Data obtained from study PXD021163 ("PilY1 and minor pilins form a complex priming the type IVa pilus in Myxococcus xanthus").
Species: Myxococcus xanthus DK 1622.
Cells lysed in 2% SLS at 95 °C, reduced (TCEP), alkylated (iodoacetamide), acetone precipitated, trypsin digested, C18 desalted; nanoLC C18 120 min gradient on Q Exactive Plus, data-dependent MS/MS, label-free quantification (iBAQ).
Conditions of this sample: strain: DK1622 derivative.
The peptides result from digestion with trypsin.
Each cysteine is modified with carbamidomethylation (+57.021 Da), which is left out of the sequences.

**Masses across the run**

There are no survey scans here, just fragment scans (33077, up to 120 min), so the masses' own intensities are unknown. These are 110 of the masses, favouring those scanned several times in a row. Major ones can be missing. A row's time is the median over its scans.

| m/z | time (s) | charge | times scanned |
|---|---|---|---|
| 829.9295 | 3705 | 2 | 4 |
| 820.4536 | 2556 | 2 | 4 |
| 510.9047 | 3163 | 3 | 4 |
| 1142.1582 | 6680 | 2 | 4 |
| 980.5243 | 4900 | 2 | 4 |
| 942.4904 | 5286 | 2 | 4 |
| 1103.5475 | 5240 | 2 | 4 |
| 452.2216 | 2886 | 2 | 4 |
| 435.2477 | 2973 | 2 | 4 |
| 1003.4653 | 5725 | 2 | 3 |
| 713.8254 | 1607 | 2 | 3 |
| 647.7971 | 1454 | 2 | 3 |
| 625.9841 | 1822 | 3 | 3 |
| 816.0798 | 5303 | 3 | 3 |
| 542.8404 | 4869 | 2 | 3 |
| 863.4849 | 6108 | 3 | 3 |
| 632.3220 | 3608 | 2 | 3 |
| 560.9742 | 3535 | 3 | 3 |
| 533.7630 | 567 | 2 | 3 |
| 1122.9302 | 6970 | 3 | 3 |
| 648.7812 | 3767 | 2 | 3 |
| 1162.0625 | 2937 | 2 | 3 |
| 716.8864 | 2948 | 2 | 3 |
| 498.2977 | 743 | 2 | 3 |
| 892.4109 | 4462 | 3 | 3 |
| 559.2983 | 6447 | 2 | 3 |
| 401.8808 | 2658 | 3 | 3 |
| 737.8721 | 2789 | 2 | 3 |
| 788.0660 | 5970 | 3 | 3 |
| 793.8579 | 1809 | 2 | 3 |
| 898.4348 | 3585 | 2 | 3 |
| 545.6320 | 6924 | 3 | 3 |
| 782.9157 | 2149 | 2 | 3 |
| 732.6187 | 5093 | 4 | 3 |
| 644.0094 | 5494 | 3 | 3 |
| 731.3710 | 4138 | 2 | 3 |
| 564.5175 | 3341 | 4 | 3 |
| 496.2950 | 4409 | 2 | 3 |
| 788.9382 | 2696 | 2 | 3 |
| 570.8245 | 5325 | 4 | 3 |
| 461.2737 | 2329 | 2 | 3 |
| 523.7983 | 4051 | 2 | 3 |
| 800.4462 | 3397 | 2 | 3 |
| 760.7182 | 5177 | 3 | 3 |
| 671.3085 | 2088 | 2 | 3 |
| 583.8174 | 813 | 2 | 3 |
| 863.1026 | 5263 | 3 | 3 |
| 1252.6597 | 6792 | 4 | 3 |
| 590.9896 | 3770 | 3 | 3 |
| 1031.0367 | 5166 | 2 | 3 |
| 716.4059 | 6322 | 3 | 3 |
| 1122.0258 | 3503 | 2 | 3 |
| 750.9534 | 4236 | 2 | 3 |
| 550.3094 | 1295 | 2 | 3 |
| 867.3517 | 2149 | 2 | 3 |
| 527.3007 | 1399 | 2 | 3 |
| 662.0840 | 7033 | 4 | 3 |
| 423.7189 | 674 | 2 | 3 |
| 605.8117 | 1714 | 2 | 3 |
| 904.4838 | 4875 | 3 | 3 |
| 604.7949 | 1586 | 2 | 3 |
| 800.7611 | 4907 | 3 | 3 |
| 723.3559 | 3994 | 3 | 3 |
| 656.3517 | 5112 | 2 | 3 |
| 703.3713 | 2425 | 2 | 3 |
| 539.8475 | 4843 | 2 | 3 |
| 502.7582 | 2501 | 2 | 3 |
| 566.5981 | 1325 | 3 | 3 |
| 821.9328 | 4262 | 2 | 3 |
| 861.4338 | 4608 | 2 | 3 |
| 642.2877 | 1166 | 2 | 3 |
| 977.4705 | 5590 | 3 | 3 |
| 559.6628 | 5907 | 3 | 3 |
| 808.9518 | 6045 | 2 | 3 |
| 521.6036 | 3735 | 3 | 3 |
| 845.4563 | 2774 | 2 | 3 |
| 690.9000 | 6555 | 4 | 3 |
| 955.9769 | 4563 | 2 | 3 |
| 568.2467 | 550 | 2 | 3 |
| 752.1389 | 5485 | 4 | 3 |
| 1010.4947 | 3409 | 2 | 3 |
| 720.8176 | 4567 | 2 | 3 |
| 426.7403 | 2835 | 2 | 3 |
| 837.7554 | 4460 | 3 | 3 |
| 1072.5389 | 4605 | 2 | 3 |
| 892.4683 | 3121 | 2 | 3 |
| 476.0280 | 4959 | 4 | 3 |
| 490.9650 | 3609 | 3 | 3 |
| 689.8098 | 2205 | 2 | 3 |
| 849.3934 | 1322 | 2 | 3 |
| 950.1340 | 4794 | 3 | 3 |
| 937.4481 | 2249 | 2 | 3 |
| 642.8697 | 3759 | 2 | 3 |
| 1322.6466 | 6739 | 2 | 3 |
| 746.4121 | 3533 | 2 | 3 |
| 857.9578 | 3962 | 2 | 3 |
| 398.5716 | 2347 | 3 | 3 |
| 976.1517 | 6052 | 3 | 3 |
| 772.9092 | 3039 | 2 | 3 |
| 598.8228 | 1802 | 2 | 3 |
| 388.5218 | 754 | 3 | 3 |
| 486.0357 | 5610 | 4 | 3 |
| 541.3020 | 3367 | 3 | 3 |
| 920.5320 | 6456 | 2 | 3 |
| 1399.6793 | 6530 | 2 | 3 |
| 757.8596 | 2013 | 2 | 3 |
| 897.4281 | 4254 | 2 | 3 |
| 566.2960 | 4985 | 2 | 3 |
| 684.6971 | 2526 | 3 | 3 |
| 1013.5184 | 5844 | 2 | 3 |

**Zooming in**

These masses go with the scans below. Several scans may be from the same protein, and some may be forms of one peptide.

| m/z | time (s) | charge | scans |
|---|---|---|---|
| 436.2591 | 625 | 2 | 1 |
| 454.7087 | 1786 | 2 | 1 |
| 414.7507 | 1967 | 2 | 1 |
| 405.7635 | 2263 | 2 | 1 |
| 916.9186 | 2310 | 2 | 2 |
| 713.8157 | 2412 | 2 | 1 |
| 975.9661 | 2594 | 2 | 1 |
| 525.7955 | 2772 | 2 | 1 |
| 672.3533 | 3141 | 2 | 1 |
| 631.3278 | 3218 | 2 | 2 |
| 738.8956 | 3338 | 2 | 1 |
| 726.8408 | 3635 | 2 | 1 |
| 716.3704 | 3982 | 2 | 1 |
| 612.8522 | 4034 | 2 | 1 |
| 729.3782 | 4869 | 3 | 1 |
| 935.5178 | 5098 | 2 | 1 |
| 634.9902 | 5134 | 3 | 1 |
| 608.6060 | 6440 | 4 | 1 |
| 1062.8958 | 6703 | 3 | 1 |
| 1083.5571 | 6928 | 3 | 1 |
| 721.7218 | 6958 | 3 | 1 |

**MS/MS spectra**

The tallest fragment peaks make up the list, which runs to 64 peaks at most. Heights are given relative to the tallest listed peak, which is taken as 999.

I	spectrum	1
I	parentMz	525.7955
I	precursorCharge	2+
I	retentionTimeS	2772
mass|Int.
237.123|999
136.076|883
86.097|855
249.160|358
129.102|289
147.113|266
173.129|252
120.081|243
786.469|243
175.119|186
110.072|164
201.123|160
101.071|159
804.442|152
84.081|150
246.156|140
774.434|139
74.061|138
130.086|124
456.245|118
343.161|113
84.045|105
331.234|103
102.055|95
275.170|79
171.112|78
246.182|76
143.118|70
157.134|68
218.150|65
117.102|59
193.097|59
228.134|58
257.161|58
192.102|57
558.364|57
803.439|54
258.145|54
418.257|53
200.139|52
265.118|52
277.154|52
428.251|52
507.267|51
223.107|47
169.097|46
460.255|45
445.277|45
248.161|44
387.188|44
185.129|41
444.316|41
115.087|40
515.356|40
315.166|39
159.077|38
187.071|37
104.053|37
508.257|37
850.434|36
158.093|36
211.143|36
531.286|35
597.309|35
Ranking:
1. YLTDLGIQK, 99%
Assignments: Imm-T (74.061); Imm-Q-NH3 (84.045); Imm-K-NH3 (84.081); Imm-L/I (86.097); Imm-Q (101.071); y1-H2O (129.102); y1-NH3 (130.086); Imm-Y (136.076); y1 (147.113); a2 (249.160); y2-H2O (257.161); y2-NH3 (258.145); y2 (275.170); b2 (277.154); internal TDLG (387.188); y4-NH3 (428.251); y4 (445.277); y5 (558.364); y7 (774.434)

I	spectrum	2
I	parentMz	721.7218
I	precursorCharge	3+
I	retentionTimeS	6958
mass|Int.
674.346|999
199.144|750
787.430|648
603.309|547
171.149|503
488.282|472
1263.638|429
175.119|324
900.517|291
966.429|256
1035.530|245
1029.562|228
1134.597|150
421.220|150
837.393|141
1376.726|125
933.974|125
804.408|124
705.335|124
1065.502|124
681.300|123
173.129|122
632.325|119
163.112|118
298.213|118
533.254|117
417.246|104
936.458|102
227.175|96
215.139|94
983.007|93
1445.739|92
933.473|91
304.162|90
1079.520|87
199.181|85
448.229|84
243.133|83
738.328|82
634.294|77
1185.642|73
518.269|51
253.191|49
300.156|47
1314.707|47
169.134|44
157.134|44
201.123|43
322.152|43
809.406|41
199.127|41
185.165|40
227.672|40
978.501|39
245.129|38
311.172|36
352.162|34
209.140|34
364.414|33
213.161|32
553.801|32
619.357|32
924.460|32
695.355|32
Ranking:
1. VVVPSHVMEGVELLADALER, 99%
Assignments: a2 (171.149); y1 (175.119); b2 (199.144); internal LL-CO (199.181); internal EL-CO (215.139); internal LL (227.175); internal EL (243.133); b3 (298.213); internal LAD (300.156); y2 (304.162); internal PSH (322.152); y3 (417.246); internal VPSH (421.220); y4 (488.282); b10^2 (518.269); y5 (603.309); b6 (619.357); b12^2 (632.325); y6 (674.346); internal PSHVME (681.300); y7 (787.430); y8 (900.517); y17^2 (933.473); y17^2+i (933.974); b9 (978.501); y18^2 (983.007); y9 (1029.562); b10 (1035.530); b11 (1134.597); y11 (1185.642); b12 (1263.638); b13 (1376.726); y13 (1445.739)

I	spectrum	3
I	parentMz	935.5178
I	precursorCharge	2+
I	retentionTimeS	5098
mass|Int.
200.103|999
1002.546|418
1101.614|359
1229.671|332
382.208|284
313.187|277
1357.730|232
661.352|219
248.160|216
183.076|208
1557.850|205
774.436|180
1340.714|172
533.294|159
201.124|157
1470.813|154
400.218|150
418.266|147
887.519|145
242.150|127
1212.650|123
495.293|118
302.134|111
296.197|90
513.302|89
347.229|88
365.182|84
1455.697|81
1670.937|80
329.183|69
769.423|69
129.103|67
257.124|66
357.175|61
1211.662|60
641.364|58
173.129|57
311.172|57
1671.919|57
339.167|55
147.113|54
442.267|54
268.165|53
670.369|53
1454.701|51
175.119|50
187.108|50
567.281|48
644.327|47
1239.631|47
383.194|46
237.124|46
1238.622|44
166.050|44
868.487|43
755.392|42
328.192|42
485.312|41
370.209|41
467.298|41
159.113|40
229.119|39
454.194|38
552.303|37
Ranking:
1. AQLSLQQVDLLQDAVTK, 99%
Assignments: y1-H2O (129.103); y1 (147.113); internal LS-CO (173.129); b2-NH3 (183.076); b2 (200.103); internal LS (201.124); internal DL (229.119); internal QL (242.150); y2 (248.160); internal QQ (257.124); internal QLS-H2O (311.172); b3 (313.187); internal QLS (329.183); y3 (347.229); internal LQD (357.175); internal LQQ (370.209); b4-H2O (382.208); b4-NH3 (383.194); b4 (400.218); y4 (418.266); internal QLSL (442.267); a5 (485.312); b5-H2O (495.293); b5 (513.302); y5 (533.294); b6 (641.364); y6-NH3 (644.327); y6 (661.352); y12-H2O^2 (670.369); b7 (769.423); y7 (774.436); b8 (868.487); y8 (887.519); y9 (1002.546); y10 (1101.614); y11-H2O (1211.662); y11-NH3 (1212.650); y11 (1229.671); y12-NH3 (1340.714); y12 (1357.730); y13 (1470.813); y14 (1557.850); y15 (1670.937)

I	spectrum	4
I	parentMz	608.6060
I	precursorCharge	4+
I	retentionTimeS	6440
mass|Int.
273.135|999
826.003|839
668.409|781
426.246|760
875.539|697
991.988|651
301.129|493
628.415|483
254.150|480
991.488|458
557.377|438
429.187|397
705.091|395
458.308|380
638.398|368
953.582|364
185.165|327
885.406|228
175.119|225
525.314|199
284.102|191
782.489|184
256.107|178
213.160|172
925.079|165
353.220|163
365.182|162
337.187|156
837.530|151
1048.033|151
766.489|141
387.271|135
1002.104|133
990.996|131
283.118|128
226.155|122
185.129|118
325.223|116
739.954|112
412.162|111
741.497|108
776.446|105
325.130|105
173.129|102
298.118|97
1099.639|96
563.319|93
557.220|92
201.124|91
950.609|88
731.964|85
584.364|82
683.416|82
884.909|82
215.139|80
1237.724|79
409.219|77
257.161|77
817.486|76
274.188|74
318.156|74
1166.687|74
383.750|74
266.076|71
Ranking:
1. NWQPGVVSTTARALLAKLVPGPR, 99%
Assignments: y1 (175.119); internal AL (185.129); internal LV-CO (185.165); internal LV (213.160); internal PGV (254.150); a2 (273.135); b2-H2O (283.118); b2-NH3 (284.102); b2 (301.129); internal PGVV (353.220); y7^2 (383.750); y4-NH3 (409.219); b3-NH3 (412.162); y4 (426.246); b3 (429.187); y5 (525.314); y6 (638.398); y20^3 (668.409); y14^2 (731.964); y7 (766.489); y15^2 (782.489); y16-NH3^2 (817.486); y16^2 (826.003); y8 (837.530); y17^2 (875.539); y18^2 (925.079); y9 (950.609); y19^2 (953.582); y20^2 (1002.104)

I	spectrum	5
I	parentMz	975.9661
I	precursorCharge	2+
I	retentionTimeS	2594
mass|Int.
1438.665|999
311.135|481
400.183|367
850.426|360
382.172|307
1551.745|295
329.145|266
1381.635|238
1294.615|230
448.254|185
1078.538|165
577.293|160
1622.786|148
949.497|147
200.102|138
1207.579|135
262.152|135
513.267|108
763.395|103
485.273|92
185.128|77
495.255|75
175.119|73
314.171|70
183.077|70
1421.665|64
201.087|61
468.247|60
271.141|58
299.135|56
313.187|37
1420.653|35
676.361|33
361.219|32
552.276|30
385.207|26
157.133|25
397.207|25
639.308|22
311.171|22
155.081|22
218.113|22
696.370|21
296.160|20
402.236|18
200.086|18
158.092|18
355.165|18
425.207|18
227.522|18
Ranking:
1. EAQALGSSEEVSSVESVSR, 99%
Assignments: internal AL-CO (157.133); y1-NH3 (158.092); y1 (175.119); b2-H2O (183.077); internal AL (185.128); internal AQ (200.102); b2 (201.087); y2 (262.152); internal AQA (271.141); b3-H2O (311.135); internal QAL (313.187); b3 (329.145); y3 (361.219); b4-H2O (382.172); b4 (400.183); y4 (448.254); a5 (485.273); b5-H2O (495.255); b5 (513.267); b6-H2O (552.276); y5 (577.293); b7-H2O (639.308); y6 (676.361); y7 (763.395); y8 (850.426); y9 (949.497); y10 (1078.538); y11 (1207.579); y12 (1294.615); y13 (1381.635); y14-H2O (1420.653); y14 (1438.665); y15 (1551.745); y16 (1622.786)

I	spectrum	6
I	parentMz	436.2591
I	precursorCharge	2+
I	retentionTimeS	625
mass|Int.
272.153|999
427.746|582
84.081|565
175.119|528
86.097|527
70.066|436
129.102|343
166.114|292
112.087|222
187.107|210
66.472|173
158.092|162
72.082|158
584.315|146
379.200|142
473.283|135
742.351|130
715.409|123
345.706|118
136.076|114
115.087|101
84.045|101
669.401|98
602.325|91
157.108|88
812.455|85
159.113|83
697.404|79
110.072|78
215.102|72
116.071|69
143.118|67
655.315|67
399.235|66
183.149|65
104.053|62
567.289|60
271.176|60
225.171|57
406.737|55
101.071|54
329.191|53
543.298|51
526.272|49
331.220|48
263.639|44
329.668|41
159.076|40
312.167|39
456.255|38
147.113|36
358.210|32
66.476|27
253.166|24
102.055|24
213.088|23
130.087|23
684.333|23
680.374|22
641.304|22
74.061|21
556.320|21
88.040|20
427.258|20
Ranking:
1. RLEGQLR, 99%
Assignments: Imm-E-H2O (84.045); Imm-L/I (86.097); Imm-Q (101.071); Imm-E (102.055); Imm-R-NH3 (112.087); y1-H2O (157.108); y1-NH3 (158.092); y1 (175.119); b2-NH3 (253.166); y2-NH3 (271.176); y6^2 (358.210); b3 (399.235); prec-H2O^2 (427.258); prec-NH3^2 (427.746); b4 (456.255); y4 (473.283); a5 (556.320); b5-NH3 (567.289); b5 (584.315); y5 (602.325); a6 (669.401); b6-NH3 (680.374); b6 (697.404); y6 (715.409)

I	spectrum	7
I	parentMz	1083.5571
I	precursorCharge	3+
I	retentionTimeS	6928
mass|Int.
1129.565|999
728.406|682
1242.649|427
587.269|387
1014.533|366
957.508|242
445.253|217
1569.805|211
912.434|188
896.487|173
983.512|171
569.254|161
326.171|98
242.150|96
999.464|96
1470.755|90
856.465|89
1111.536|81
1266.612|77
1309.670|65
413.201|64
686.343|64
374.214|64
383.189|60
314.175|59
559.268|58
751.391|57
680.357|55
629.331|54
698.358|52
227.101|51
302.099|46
Ranking:
1. ALTDGEPEVSPLGPFAVVDILNGTQPSVAAQR, 90%
Assignments: internal EP (227.101); internal VAA (242.150); internal DGE (302.099); internal PEV (326.171); y3 (374.214); b4-H2O (383.189); internal PEVS (413.201); y4 (445.253); b6-H2O (569.254); b6 (587.269); internal PFAVVD (629.331); y7 (728.406); y8 (856.465); b9 (912.434); y9 (957.508); b10 (999.464); y10 (1014.533); b13 (1266.612)

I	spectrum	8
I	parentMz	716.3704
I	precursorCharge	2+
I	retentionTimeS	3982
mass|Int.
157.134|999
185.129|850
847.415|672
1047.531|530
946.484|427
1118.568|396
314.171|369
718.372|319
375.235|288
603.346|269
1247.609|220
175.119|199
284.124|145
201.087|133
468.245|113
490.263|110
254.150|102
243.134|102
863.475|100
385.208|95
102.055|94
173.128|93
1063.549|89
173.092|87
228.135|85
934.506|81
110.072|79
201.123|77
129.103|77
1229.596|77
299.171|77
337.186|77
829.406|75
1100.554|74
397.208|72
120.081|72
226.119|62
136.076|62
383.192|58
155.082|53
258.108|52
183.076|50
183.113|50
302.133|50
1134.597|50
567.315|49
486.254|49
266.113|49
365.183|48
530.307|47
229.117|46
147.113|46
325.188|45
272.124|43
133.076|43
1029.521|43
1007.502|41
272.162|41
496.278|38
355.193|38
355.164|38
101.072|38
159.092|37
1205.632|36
Ranking:
1. ALEATVEDLDSLR, 99%
Assignments: Imm-E (102.055); internal AT-H2O (155.082); a2 (157.134); internal AT (173.092); internal TV-CO (173.128); y1 (175.119); internal EA-H2O (183.076); internal TV-H2O (183.113); b2 (185.129); internal EA (201.087); internal TV (201.123); internal VE (229.117); internal LE (243.134); internal ATV-H2O (254.150); internal ATV (272.162); internal EAT-H2O (284.124); internal EAT (302.133); b3 (314.171); y3 (375.235); b4 (385.208); b5-H2O (468.245); b5 (486.254); y4 (490.263); b6-H2O (567.315); y5 (603.346); y6 (718.372); y7 (847.415); y8 (946.484); y9-H2O (1029.521); y9 (1047.531); y10-H2O (1100.554); y10 (1118.568); y11-H2O (1229.596); y11 (1247.609)

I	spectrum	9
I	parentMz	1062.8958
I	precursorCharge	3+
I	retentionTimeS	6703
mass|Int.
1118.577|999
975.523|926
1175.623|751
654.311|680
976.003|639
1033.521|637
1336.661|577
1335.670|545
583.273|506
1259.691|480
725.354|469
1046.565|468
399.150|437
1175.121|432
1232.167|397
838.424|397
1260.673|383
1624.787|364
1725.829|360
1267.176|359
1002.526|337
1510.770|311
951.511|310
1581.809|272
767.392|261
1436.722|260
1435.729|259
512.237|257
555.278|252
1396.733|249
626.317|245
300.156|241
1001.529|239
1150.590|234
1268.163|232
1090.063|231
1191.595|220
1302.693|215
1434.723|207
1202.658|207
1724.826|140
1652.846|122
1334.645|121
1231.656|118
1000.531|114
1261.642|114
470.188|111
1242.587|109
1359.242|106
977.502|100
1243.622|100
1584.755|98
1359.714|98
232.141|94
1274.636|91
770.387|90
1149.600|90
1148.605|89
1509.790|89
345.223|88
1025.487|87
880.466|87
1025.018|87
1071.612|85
Ranking:
1. APDGELAALLGLDGQLAANHGGVAPGFLSEAVR, 90%
Assignments: internal GEL (300.156); y3 (345.223); internal PDGE (399.150); b5 (470.188); internal PDGEL (512.237); a6 (555.278); b6 (583.273); a7 (626.317); b7 (654.311); b8 (725.354); b9 (838.424); b10 (951.511); y9 (975.523); y20^2 (976.003); y21-NH3^2 (1025.018); y21^2 (1033.521); y10 (1046.565); y22^2 (1090.063); y23^2 (1118.577); y24^2 (1175.121); y24^2+i (1175.623); y12 (1202.658); y25^2 (1231.656); y26^2 (1267.176); y27^2 (1302.693); y28^2 (1359.242); y14 (1396.733); y31^2 (1509.790); y15 (1510.770); y16 (1581.809); y17 (1652.846)

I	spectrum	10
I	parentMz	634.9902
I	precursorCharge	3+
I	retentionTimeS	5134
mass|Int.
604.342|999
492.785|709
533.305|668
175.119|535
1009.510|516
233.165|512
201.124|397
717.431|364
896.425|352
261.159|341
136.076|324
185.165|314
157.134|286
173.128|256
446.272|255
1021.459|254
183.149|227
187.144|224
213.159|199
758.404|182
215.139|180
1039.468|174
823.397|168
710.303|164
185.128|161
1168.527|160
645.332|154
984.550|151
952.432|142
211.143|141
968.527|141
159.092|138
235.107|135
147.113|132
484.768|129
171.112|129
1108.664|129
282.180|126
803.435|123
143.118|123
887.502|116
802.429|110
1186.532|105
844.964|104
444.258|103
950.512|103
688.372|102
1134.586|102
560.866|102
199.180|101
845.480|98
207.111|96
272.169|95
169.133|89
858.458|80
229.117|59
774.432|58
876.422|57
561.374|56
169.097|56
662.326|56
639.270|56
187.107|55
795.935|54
Ranking:
1. ASEVHDALESFLASGTLR, 99%
Assignments: y1 (175.119); y4 (446.272); y5 (533.305); y6 (604.342); b6 (639.270); b7 (710.303); y7 (717.431); b8 (823.397); b9 (952.432); b10-H2O (1021.459); b10 (1039.468); b11-H2O (1168.527); b11 (1186.532)

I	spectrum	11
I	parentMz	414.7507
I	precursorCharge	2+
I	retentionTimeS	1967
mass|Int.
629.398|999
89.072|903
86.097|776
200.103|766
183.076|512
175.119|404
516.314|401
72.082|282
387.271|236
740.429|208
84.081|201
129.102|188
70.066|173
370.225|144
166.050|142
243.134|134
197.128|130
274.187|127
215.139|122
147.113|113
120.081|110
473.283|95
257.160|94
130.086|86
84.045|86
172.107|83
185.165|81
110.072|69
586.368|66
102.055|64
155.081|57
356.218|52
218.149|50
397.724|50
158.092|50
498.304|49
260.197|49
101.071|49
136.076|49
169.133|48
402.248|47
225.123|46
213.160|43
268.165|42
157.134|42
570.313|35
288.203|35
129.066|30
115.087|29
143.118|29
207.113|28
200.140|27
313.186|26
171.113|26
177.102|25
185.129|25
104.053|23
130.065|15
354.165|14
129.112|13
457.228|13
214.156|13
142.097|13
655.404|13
Ranking:
1. AQLEIVR, 98%
Assignments: Imm-V (72.082); Imm-E-H2O (84.045); Imm-L/I (86.097); Imm-Q (101.071); Imm-E (102.055); Imm-R (129.112); y1-NH3 (158.092); a2 (172.107); y1 (175.119); b2-NH3 (183.076); internal IV-CO (185.165); b2 (200.103); internal IV (213.160); internal LE-CO (215.139); internal LE-H2O (225.123); internal LE (243.134); y2-NH3 (257.160); y2 (274.187); b3 (313.186); internal LEI (356.218); y6-H2O^2 (370.225); y3 (387.271); y4-H2O (498.304); y4 (516.314); y5 (629.398); y6-NH3 (740.429)

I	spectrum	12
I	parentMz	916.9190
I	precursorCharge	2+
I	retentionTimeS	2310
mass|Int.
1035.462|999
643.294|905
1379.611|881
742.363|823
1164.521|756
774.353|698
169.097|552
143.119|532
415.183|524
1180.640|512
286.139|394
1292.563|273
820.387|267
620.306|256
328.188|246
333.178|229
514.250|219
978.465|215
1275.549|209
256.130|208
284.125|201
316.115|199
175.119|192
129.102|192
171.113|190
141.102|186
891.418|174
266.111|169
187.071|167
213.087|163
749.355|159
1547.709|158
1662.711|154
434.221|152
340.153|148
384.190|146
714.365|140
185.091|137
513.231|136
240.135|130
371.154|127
Ranking:
1. AVDPASQEGSAAEWTGEK, 99%
Assignments: y1-H2O (129.102); internal PA-CO (141.102); a2 (143.119); internal PA (169.097); b2 (171.113); internal DP-CO (185.091); internal EG (187.071); internal DP (213.087); internal PAS (256.130); internal DPA (284.125); b3 (286.139); y3 (333.178); internal DPAS (371.154); internal PASQ (384.190); y4 (434.221); internal PASQE (513.231); y5 (620.306); y6 (749.355); y15^2 (774.353); y7 (820.387); y8 (891.418); y9 (978.465); y10 (1035.462); y11 (1164.521); y12-NH3 (1275.549); y12 (1292.563); y13 (1379.611); y15 (1547.709); y16 (1662.711)

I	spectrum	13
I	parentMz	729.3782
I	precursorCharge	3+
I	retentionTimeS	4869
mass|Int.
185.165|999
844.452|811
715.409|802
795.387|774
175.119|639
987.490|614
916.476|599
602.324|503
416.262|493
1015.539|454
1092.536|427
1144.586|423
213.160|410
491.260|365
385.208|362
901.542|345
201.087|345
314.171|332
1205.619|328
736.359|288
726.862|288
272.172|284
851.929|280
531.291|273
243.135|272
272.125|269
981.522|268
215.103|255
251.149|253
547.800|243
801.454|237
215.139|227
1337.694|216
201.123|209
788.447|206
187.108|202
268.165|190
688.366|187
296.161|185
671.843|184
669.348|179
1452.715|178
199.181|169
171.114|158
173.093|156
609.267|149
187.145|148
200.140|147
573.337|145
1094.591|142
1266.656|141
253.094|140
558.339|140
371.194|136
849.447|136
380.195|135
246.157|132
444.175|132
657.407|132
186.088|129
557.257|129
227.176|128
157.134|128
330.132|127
Ranking:
1. LVGDVLHDAGDLHELADAVAR, 99%
Assignments: internal AV (171.114); y1 (175.119); a2 (185.165); internal DV-CO (187.108); b2 (213.160); internal DV (215.103); internal EL-CO (215.139); internal EL (243.135); y2 (246.157); internal LH (251.149); internal HD (253.094); internal VGD (272.125); internal ELA-H2O (296.161); internal ELA (314.171); internal VGDV (371.194); internal LHE (380.195); b4 (385.208); y4 (416.262); y9^2 (491.260); y5 (531.291); y10^2 (547.800); y6 (602.324); y13^2 (669.348); b13^2 (671.843); y7 (715.409); y14^2 (726.862); b14^2 (736.359); y15^2 (795.387); y8 (844.452); b8 (849.447); y16^2 (851.929); y9 (981.522); y19^2 (987.490); b11 (1092.536); y10 (1094.591); b12 (1205.619); y12 (1266.656); y13 (1337.694); y14 (1452.715)

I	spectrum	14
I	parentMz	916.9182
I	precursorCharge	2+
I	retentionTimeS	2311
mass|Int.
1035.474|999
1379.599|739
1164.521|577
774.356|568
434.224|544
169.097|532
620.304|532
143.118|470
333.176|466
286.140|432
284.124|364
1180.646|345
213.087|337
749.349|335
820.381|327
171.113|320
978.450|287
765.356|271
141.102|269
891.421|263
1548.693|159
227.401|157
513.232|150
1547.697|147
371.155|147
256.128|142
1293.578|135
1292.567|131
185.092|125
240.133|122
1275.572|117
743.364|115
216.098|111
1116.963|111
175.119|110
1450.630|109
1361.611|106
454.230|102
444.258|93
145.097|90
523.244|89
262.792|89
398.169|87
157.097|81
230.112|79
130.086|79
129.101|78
The same precursor as scan 12 and at about the same time. Shared peaks include that scan's y8, y9, y10, y11, y12, y13, y15 and y15^2.
Ranking:
1. AVDPASQEGSAAEWTGEK, 99%
Assignments: y1-H2O (129.101); y1-NH3 (130.086); internal PA-CO (141.102); a2 (143.118); internal PA (169.097); b2 (171.113); internal DP-CO (185.092); internal DP (213.087); internal SQ (216.098); internal SAA (230.112); internal PAS (256.128); internal DPA (284.124); b3 (286.140); y3 (333.176); internal DPAS (371.155); y4 (434.224); b5 (454.230); internal PASQE (513.232); y5 (620.304); y6 (749.349); y15^2 (774.356); y7 (820.381); y8 (891.421); y9 (978.450); y10 (1035.474); y11 (1164.521); y12 (1292.567); y12+i (1293.578); y13 (1379.599); y14 (1450.630); y15 (1547.697); y15+i (1548.693)

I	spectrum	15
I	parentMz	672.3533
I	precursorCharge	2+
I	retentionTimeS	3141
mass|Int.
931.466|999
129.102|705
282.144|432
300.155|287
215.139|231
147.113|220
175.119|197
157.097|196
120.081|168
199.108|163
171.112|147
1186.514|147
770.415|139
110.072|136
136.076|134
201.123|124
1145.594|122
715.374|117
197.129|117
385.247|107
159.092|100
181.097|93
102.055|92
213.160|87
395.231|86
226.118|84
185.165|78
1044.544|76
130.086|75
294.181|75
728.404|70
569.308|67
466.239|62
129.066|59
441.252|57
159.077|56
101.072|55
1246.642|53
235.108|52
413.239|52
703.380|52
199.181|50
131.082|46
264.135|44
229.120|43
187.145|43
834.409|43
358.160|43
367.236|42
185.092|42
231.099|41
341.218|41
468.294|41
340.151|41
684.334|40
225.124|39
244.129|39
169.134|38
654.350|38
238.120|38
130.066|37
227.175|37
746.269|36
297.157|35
Ranking:
1. PTTLPMSAVEAAR, 99%
Assignments: Imm-E (102.055); a2 (171.112); y1 (175.119); b2-H2O (181.097); b2 (199.108); b3-H2O (282.144); b3 (300.155); a4 (385.247); b4-H2O (395.231); b4 (413.239); y9^2 (466.239); y7 (703.380); y8 (834.409); y9 (931.466); y10 (1044.544); y11 (1145.594); y12 (1246.642)

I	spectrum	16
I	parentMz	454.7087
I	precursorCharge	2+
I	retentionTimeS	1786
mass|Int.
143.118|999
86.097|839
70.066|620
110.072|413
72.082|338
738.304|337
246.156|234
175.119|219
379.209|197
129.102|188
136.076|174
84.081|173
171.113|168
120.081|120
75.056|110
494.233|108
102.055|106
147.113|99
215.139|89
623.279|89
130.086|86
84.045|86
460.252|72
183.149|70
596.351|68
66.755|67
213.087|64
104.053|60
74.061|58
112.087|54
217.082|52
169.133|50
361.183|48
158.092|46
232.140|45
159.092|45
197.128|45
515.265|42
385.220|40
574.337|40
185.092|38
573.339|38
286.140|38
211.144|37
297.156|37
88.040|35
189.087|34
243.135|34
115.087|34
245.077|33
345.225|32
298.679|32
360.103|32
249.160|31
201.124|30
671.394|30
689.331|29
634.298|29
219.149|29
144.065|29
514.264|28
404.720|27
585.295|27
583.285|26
Ranking:
1. GIDEDFGR, 99%
Assignments: Imm-E-H2O (84.045); Imm-L/I (86.097); Imm-D (88.040); Imm-E (102.055); Imm-R-NH3 (112.087); Imm-F (120.081); a2 (143.118); y1-NH3 (158.092); b2 (171.113); y1 (175.119); internal DE-CO (217.082); y2 (232.140); internal DE (245.077); b3 (286.140); internal DED (360.103); y3 (379.209); y4 (494.233); y5 (623.279); y6 (738.304)

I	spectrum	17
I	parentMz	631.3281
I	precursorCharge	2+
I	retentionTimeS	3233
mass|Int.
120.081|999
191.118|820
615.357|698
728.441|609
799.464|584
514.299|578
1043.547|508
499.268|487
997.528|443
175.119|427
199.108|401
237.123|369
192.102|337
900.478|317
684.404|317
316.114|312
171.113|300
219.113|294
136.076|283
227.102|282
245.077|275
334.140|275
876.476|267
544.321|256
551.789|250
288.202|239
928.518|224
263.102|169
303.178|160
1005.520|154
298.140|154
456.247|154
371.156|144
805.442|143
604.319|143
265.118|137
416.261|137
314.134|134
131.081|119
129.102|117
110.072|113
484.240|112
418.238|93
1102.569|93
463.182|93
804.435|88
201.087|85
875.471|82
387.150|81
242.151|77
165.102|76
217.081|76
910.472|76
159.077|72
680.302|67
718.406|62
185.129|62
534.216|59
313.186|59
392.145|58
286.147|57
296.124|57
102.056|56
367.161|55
Ranking:
1. AFDEALAQIQR, 99%
Assignments: Imm-E (102.056); Imm-F (120.081); y1 (175.119); internal AL (185.129); a2 (191.118); internal EA (201.087); internal DE-CO (217.081); b2 (219.113); internal QI (242.151); internal DE (245.077); internal FD (263.102); y2-NH3 (286.147); y2 (303.178); internal LAQ (313.186); internal DEA (316.114); b3 (334.140); internal FDE (392.145); y3 (416.261); y8-NH3^2 (456.247); b4 (463.182); b5 (534.216); y4 (544.321); y5 (615.357); y6 (728.441); y8 (928.518); y9 (1043.547)

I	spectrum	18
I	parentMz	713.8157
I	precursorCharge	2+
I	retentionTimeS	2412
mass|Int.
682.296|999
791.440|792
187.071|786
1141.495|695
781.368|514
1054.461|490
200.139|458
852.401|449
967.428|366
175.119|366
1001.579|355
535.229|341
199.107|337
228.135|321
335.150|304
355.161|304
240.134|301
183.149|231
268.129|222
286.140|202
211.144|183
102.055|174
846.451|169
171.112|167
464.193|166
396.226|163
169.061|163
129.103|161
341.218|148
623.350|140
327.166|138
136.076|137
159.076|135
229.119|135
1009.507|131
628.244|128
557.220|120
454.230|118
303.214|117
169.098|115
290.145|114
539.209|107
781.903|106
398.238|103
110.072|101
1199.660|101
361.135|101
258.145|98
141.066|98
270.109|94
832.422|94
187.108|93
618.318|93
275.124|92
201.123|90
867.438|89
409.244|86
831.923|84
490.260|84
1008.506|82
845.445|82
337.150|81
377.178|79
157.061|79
Ranking:
1. EGVSSDAVFAECR, 99%
Assignments: a1 (102.055); a2 (159.076); b2-H2O (169.061); internal VS-H2O (169.098); internal AV (171.112); y1 (175.119); b2 (187.071); internal VS (187.108); a3 (258.145); b3-H2O (268.129); b3 (286.140); y2 (335.150); b4-H2O (355.161); internal SSDA (361.135); y3 (464.193); y4 (535.229); b6-H2O (557.220); y5 (682.296); y6 (781.368); y7 (852.401); y8 (967.428); y9 (1054.461); y10 (1141.495)
Likely co-fragmented peptide: VEPTPIPAPQPGPK (2+, m/z 714.40): b2 (229.119); y4 (398.238); y6 (623.350); y8 (791.440); y10 (1001.579)

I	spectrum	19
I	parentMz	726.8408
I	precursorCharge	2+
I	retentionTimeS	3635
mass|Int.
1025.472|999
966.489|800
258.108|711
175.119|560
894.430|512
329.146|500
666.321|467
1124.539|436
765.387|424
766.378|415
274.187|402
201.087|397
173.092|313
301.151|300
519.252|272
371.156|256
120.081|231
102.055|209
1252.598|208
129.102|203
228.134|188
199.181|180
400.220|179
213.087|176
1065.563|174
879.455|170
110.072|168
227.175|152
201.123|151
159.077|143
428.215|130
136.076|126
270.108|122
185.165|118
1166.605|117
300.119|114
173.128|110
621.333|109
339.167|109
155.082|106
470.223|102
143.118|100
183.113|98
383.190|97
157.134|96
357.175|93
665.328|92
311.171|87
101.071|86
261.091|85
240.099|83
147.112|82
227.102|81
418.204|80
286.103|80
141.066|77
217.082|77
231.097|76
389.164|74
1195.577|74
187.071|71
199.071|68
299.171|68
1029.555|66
Ranking:
1. AEGAVMEVFTQDR, 99%
Assignments: Imm-Q (101.071); Imm-E (102.055); Imm-F (120.081); a2 (173.092); y1 (175.119); internal EG (187.071); b2 (201.087); internal GAV (228.134); b3-H2O (240.099); b3 (258.108); internal ME (261.091); a4 (301.151); b4 (329.146); internal EGAV (357.175); a5 (400.220); y3 (418.204); b5 (428.215); y4 (519.252); y5 (666.321); y6 (765.387); y7 (894.430); y8 (1025.472); y9 (1124.539); y10 (1195.577); y11 (1252.598)
Likely co-fragmented peptide: ASETVSLTFEDVR (2+, m/z 727.36): b2 (159.077); y2 (274.187); b4 (389.164); y5 (665.328); y6 (766.378); y7 (879.455); y8 (966.489); y9 (1065.563); y10 (1166.605)

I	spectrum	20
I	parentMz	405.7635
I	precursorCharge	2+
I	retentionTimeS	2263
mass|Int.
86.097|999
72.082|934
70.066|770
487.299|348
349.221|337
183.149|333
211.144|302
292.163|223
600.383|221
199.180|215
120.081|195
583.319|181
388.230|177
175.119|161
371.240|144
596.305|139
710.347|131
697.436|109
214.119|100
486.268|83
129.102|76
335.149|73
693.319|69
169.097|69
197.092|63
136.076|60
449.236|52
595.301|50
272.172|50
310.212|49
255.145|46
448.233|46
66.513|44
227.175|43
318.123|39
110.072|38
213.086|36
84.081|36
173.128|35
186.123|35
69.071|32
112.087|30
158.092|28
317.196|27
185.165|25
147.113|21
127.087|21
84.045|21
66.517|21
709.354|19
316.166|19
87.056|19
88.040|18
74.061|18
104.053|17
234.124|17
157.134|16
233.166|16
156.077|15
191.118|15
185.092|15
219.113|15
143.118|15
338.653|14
Ranking:
1. IPLVAAAR, 99%
Assignments: Imm-P (70.066); Imm-V (72.082); Imm-L/I (86.097); Imm-R-NH3 (112.087); y1-NH3 (158.092); y1 (175.119); a2 (183.149); b2 (211.144); internal AAA (214.119); internal PLV (310.212); y3 (317.196); y7^2 (349.221); y4 (388.230); y5 (487.299); y6 (600.383); y7 (697.436)

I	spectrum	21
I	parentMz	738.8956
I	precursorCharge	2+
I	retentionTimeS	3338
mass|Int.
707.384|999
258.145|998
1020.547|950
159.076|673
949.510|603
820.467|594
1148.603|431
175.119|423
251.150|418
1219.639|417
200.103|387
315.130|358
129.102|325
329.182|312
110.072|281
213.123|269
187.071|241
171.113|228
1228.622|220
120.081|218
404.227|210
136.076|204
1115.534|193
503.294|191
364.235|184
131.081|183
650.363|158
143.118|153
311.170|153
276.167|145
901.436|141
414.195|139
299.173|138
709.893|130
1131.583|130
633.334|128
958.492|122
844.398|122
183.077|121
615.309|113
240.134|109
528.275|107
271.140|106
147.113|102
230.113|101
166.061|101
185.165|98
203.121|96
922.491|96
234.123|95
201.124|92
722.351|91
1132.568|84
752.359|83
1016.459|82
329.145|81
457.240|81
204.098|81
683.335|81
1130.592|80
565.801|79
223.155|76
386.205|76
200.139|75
Ranking:
1. SAVAQAELGFVQTR, 99%
Assignments: Imm-F (120.081); a2 (131.081); internal AV-CO (143.118); b2 (159.076); internal AV (171.113); y1 (175.119); internal AQ (200.103); internal QT (230.113); b3-H2O (240.134); b3 (258.145); internal AQA (271.140); y2 (276.167); internal VAQ (299.173); b4-H2O (311.170); internal QAE (329.145); b4 (329.182); y3 (404.227); b5 (457.240); y4 (503.294); b6 (528.275); y10-H2O^2 (565.801); y5-NH3 (633.334); y5 (650.363); y6 (707.384); y7 (820.467); y8 (949.510); y9 (1020.547); y10-H2O (1130.592); y10-NH3 (1131.583); y10 (1148.603); y11 (1219.639)

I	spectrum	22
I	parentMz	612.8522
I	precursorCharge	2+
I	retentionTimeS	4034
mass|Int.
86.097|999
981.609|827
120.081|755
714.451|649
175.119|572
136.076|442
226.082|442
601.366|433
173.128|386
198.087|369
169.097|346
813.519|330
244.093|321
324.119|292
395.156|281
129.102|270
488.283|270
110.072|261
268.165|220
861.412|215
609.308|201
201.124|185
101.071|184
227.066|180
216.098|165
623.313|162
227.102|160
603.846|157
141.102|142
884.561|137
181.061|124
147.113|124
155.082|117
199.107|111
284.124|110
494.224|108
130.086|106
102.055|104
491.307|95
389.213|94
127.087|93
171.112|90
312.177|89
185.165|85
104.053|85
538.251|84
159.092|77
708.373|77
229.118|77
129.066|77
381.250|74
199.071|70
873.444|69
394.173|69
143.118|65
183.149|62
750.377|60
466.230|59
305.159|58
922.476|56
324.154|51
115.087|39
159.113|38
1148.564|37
Ranking:
1. QDPAVLLVVDR, 99%
Assignments: Imm-L/I (86.097); a1 (101.071); internal PA-CO (141.102); internal AV-CO (143.118); internal PA (169.097); internal AV (171.112); y1 (175.119); a2 (216.098); b2-H2O (226.082); b2-NH3 (227.066); b2 (244.093); internal PAV (268.165); internal DPA (284.124); b3-NH3 (324.119); internal PAVL (381.250); y3 (389.213); b4-H2O (394.173); b4-NH3 (395.156); y4 (488.283); y9^2 (491.307); b5-NH3 (494.224); y5 (601.366); prec-H2O^2 (603.846); y6 (714.451); y7 (813.519); y8 (884.561); y9 (981.609)

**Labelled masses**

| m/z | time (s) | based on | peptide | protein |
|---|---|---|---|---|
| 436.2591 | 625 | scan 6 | RLEGQLR | ATPase, AAA family (Q1D7H7) |
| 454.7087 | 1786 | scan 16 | GIDEDFGR | ATPase, AAA family (Q1D7H7) |
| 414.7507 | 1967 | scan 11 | AQLEIVR | ATPase, AAA family (Q1D7H7) |
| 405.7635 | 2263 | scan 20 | IPLVAAAR | ATPase, AAA family (Q1D7H7) |
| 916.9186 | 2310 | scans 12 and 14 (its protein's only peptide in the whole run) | AVDPASQEGSAAEWTGEK | Uncharacterized protein (Q1D2L7) (rests on one peptide) |
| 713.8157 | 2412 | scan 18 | EGVSSDAVFAECR | ATPase, AAA family (Q1D7H7) |
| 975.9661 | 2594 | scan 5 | EAQALGSSEEVSSVESVSR | ATPase, AAA family (Q1D7H7) |
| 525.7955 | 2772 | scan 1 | YLTDLGIQK | Uncharacterized protein (Q1D636) |
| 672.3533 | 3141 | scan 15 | PTTLPMSAVEAAR | CheW-like domain-containing protein (Q1CZK8) |
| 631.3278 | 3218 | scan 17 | AFDEALAQIQR | ATPase, AAA family (Q1D7H7) |
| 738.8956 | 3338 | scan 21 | SAVAQAELGFVQTR | ATPase, AAA family (Q1D7H7) |
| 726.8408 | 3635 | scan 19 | AEGAVMEVFTQDR | CheW-like domain-containing protein (Q1CZK8) |
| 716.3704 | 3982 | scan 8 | ALEATVEDLDSLR | ATPase, AAA family (Q1D7H7) |
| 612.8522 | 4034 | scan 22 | QDPAVLLVVDR | CheW-like domain-containing protein (Q1CZK8) |
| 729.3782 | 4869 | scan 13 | LVGDVLHDAGDLHELADAVAR | Uncharacterized protein (Q1D636) |
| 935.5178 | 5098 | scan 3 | AQLSLQQVDLLQDAVTK | ATPase, AAA family (Q1D7H7) |
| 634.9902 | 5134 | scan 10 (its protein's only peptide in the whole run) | ASEVHDALESFLASGTLR | non-specific serine/threonine protein kinase (Q1D958) (rests on one peptide) |
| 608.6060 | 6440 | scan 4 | NWQPGVVSTTARALLAKLVPGPR | ATPase, AAA family (Q1D7H7) |
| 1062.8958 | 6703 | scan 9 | APDGELAALLGLDGQLAANHGGVAPGFLSEAVR | ATPase, AAA family (Q1D7H7) |
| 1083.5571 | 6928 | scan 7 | ALTDGEPEVSPLGPFAVVDILNGTQPSVAAQR | Uncharacterized protein (Q1D636) |
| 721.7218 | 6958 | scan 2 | VVVPSHVMEGVELLADALER | ATPase, AAA family (Q1D7H7) |

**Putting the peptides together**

- Scans 1, 7 and 13: 3 peptides of Uncharacterized protein (MXAN_3701, Q1D636). These scans cover residues 188-219, 462-470 and 483-503 of its 534 residues.
- Scans 2, 3, 4, 5, 6, 8, 9, 11, 16, 17, 18, 20 and 21: 13 peptides of ATPase, AAA family (MXAN_3195, Q1D7H7). These scans cover residues 218-254, 300-312, 339-345, 350-360, 369-410, 416-423, 642-654, 699-745 and 817-831 of its 843 residues.
- Scans 15, 19 and 22: 3 peptides of CheW-like domain-containing protein (MXAN_6030, Q1CZK8). These scans cover residues 105-115, 131-143 and 146-158 of its 182 residues.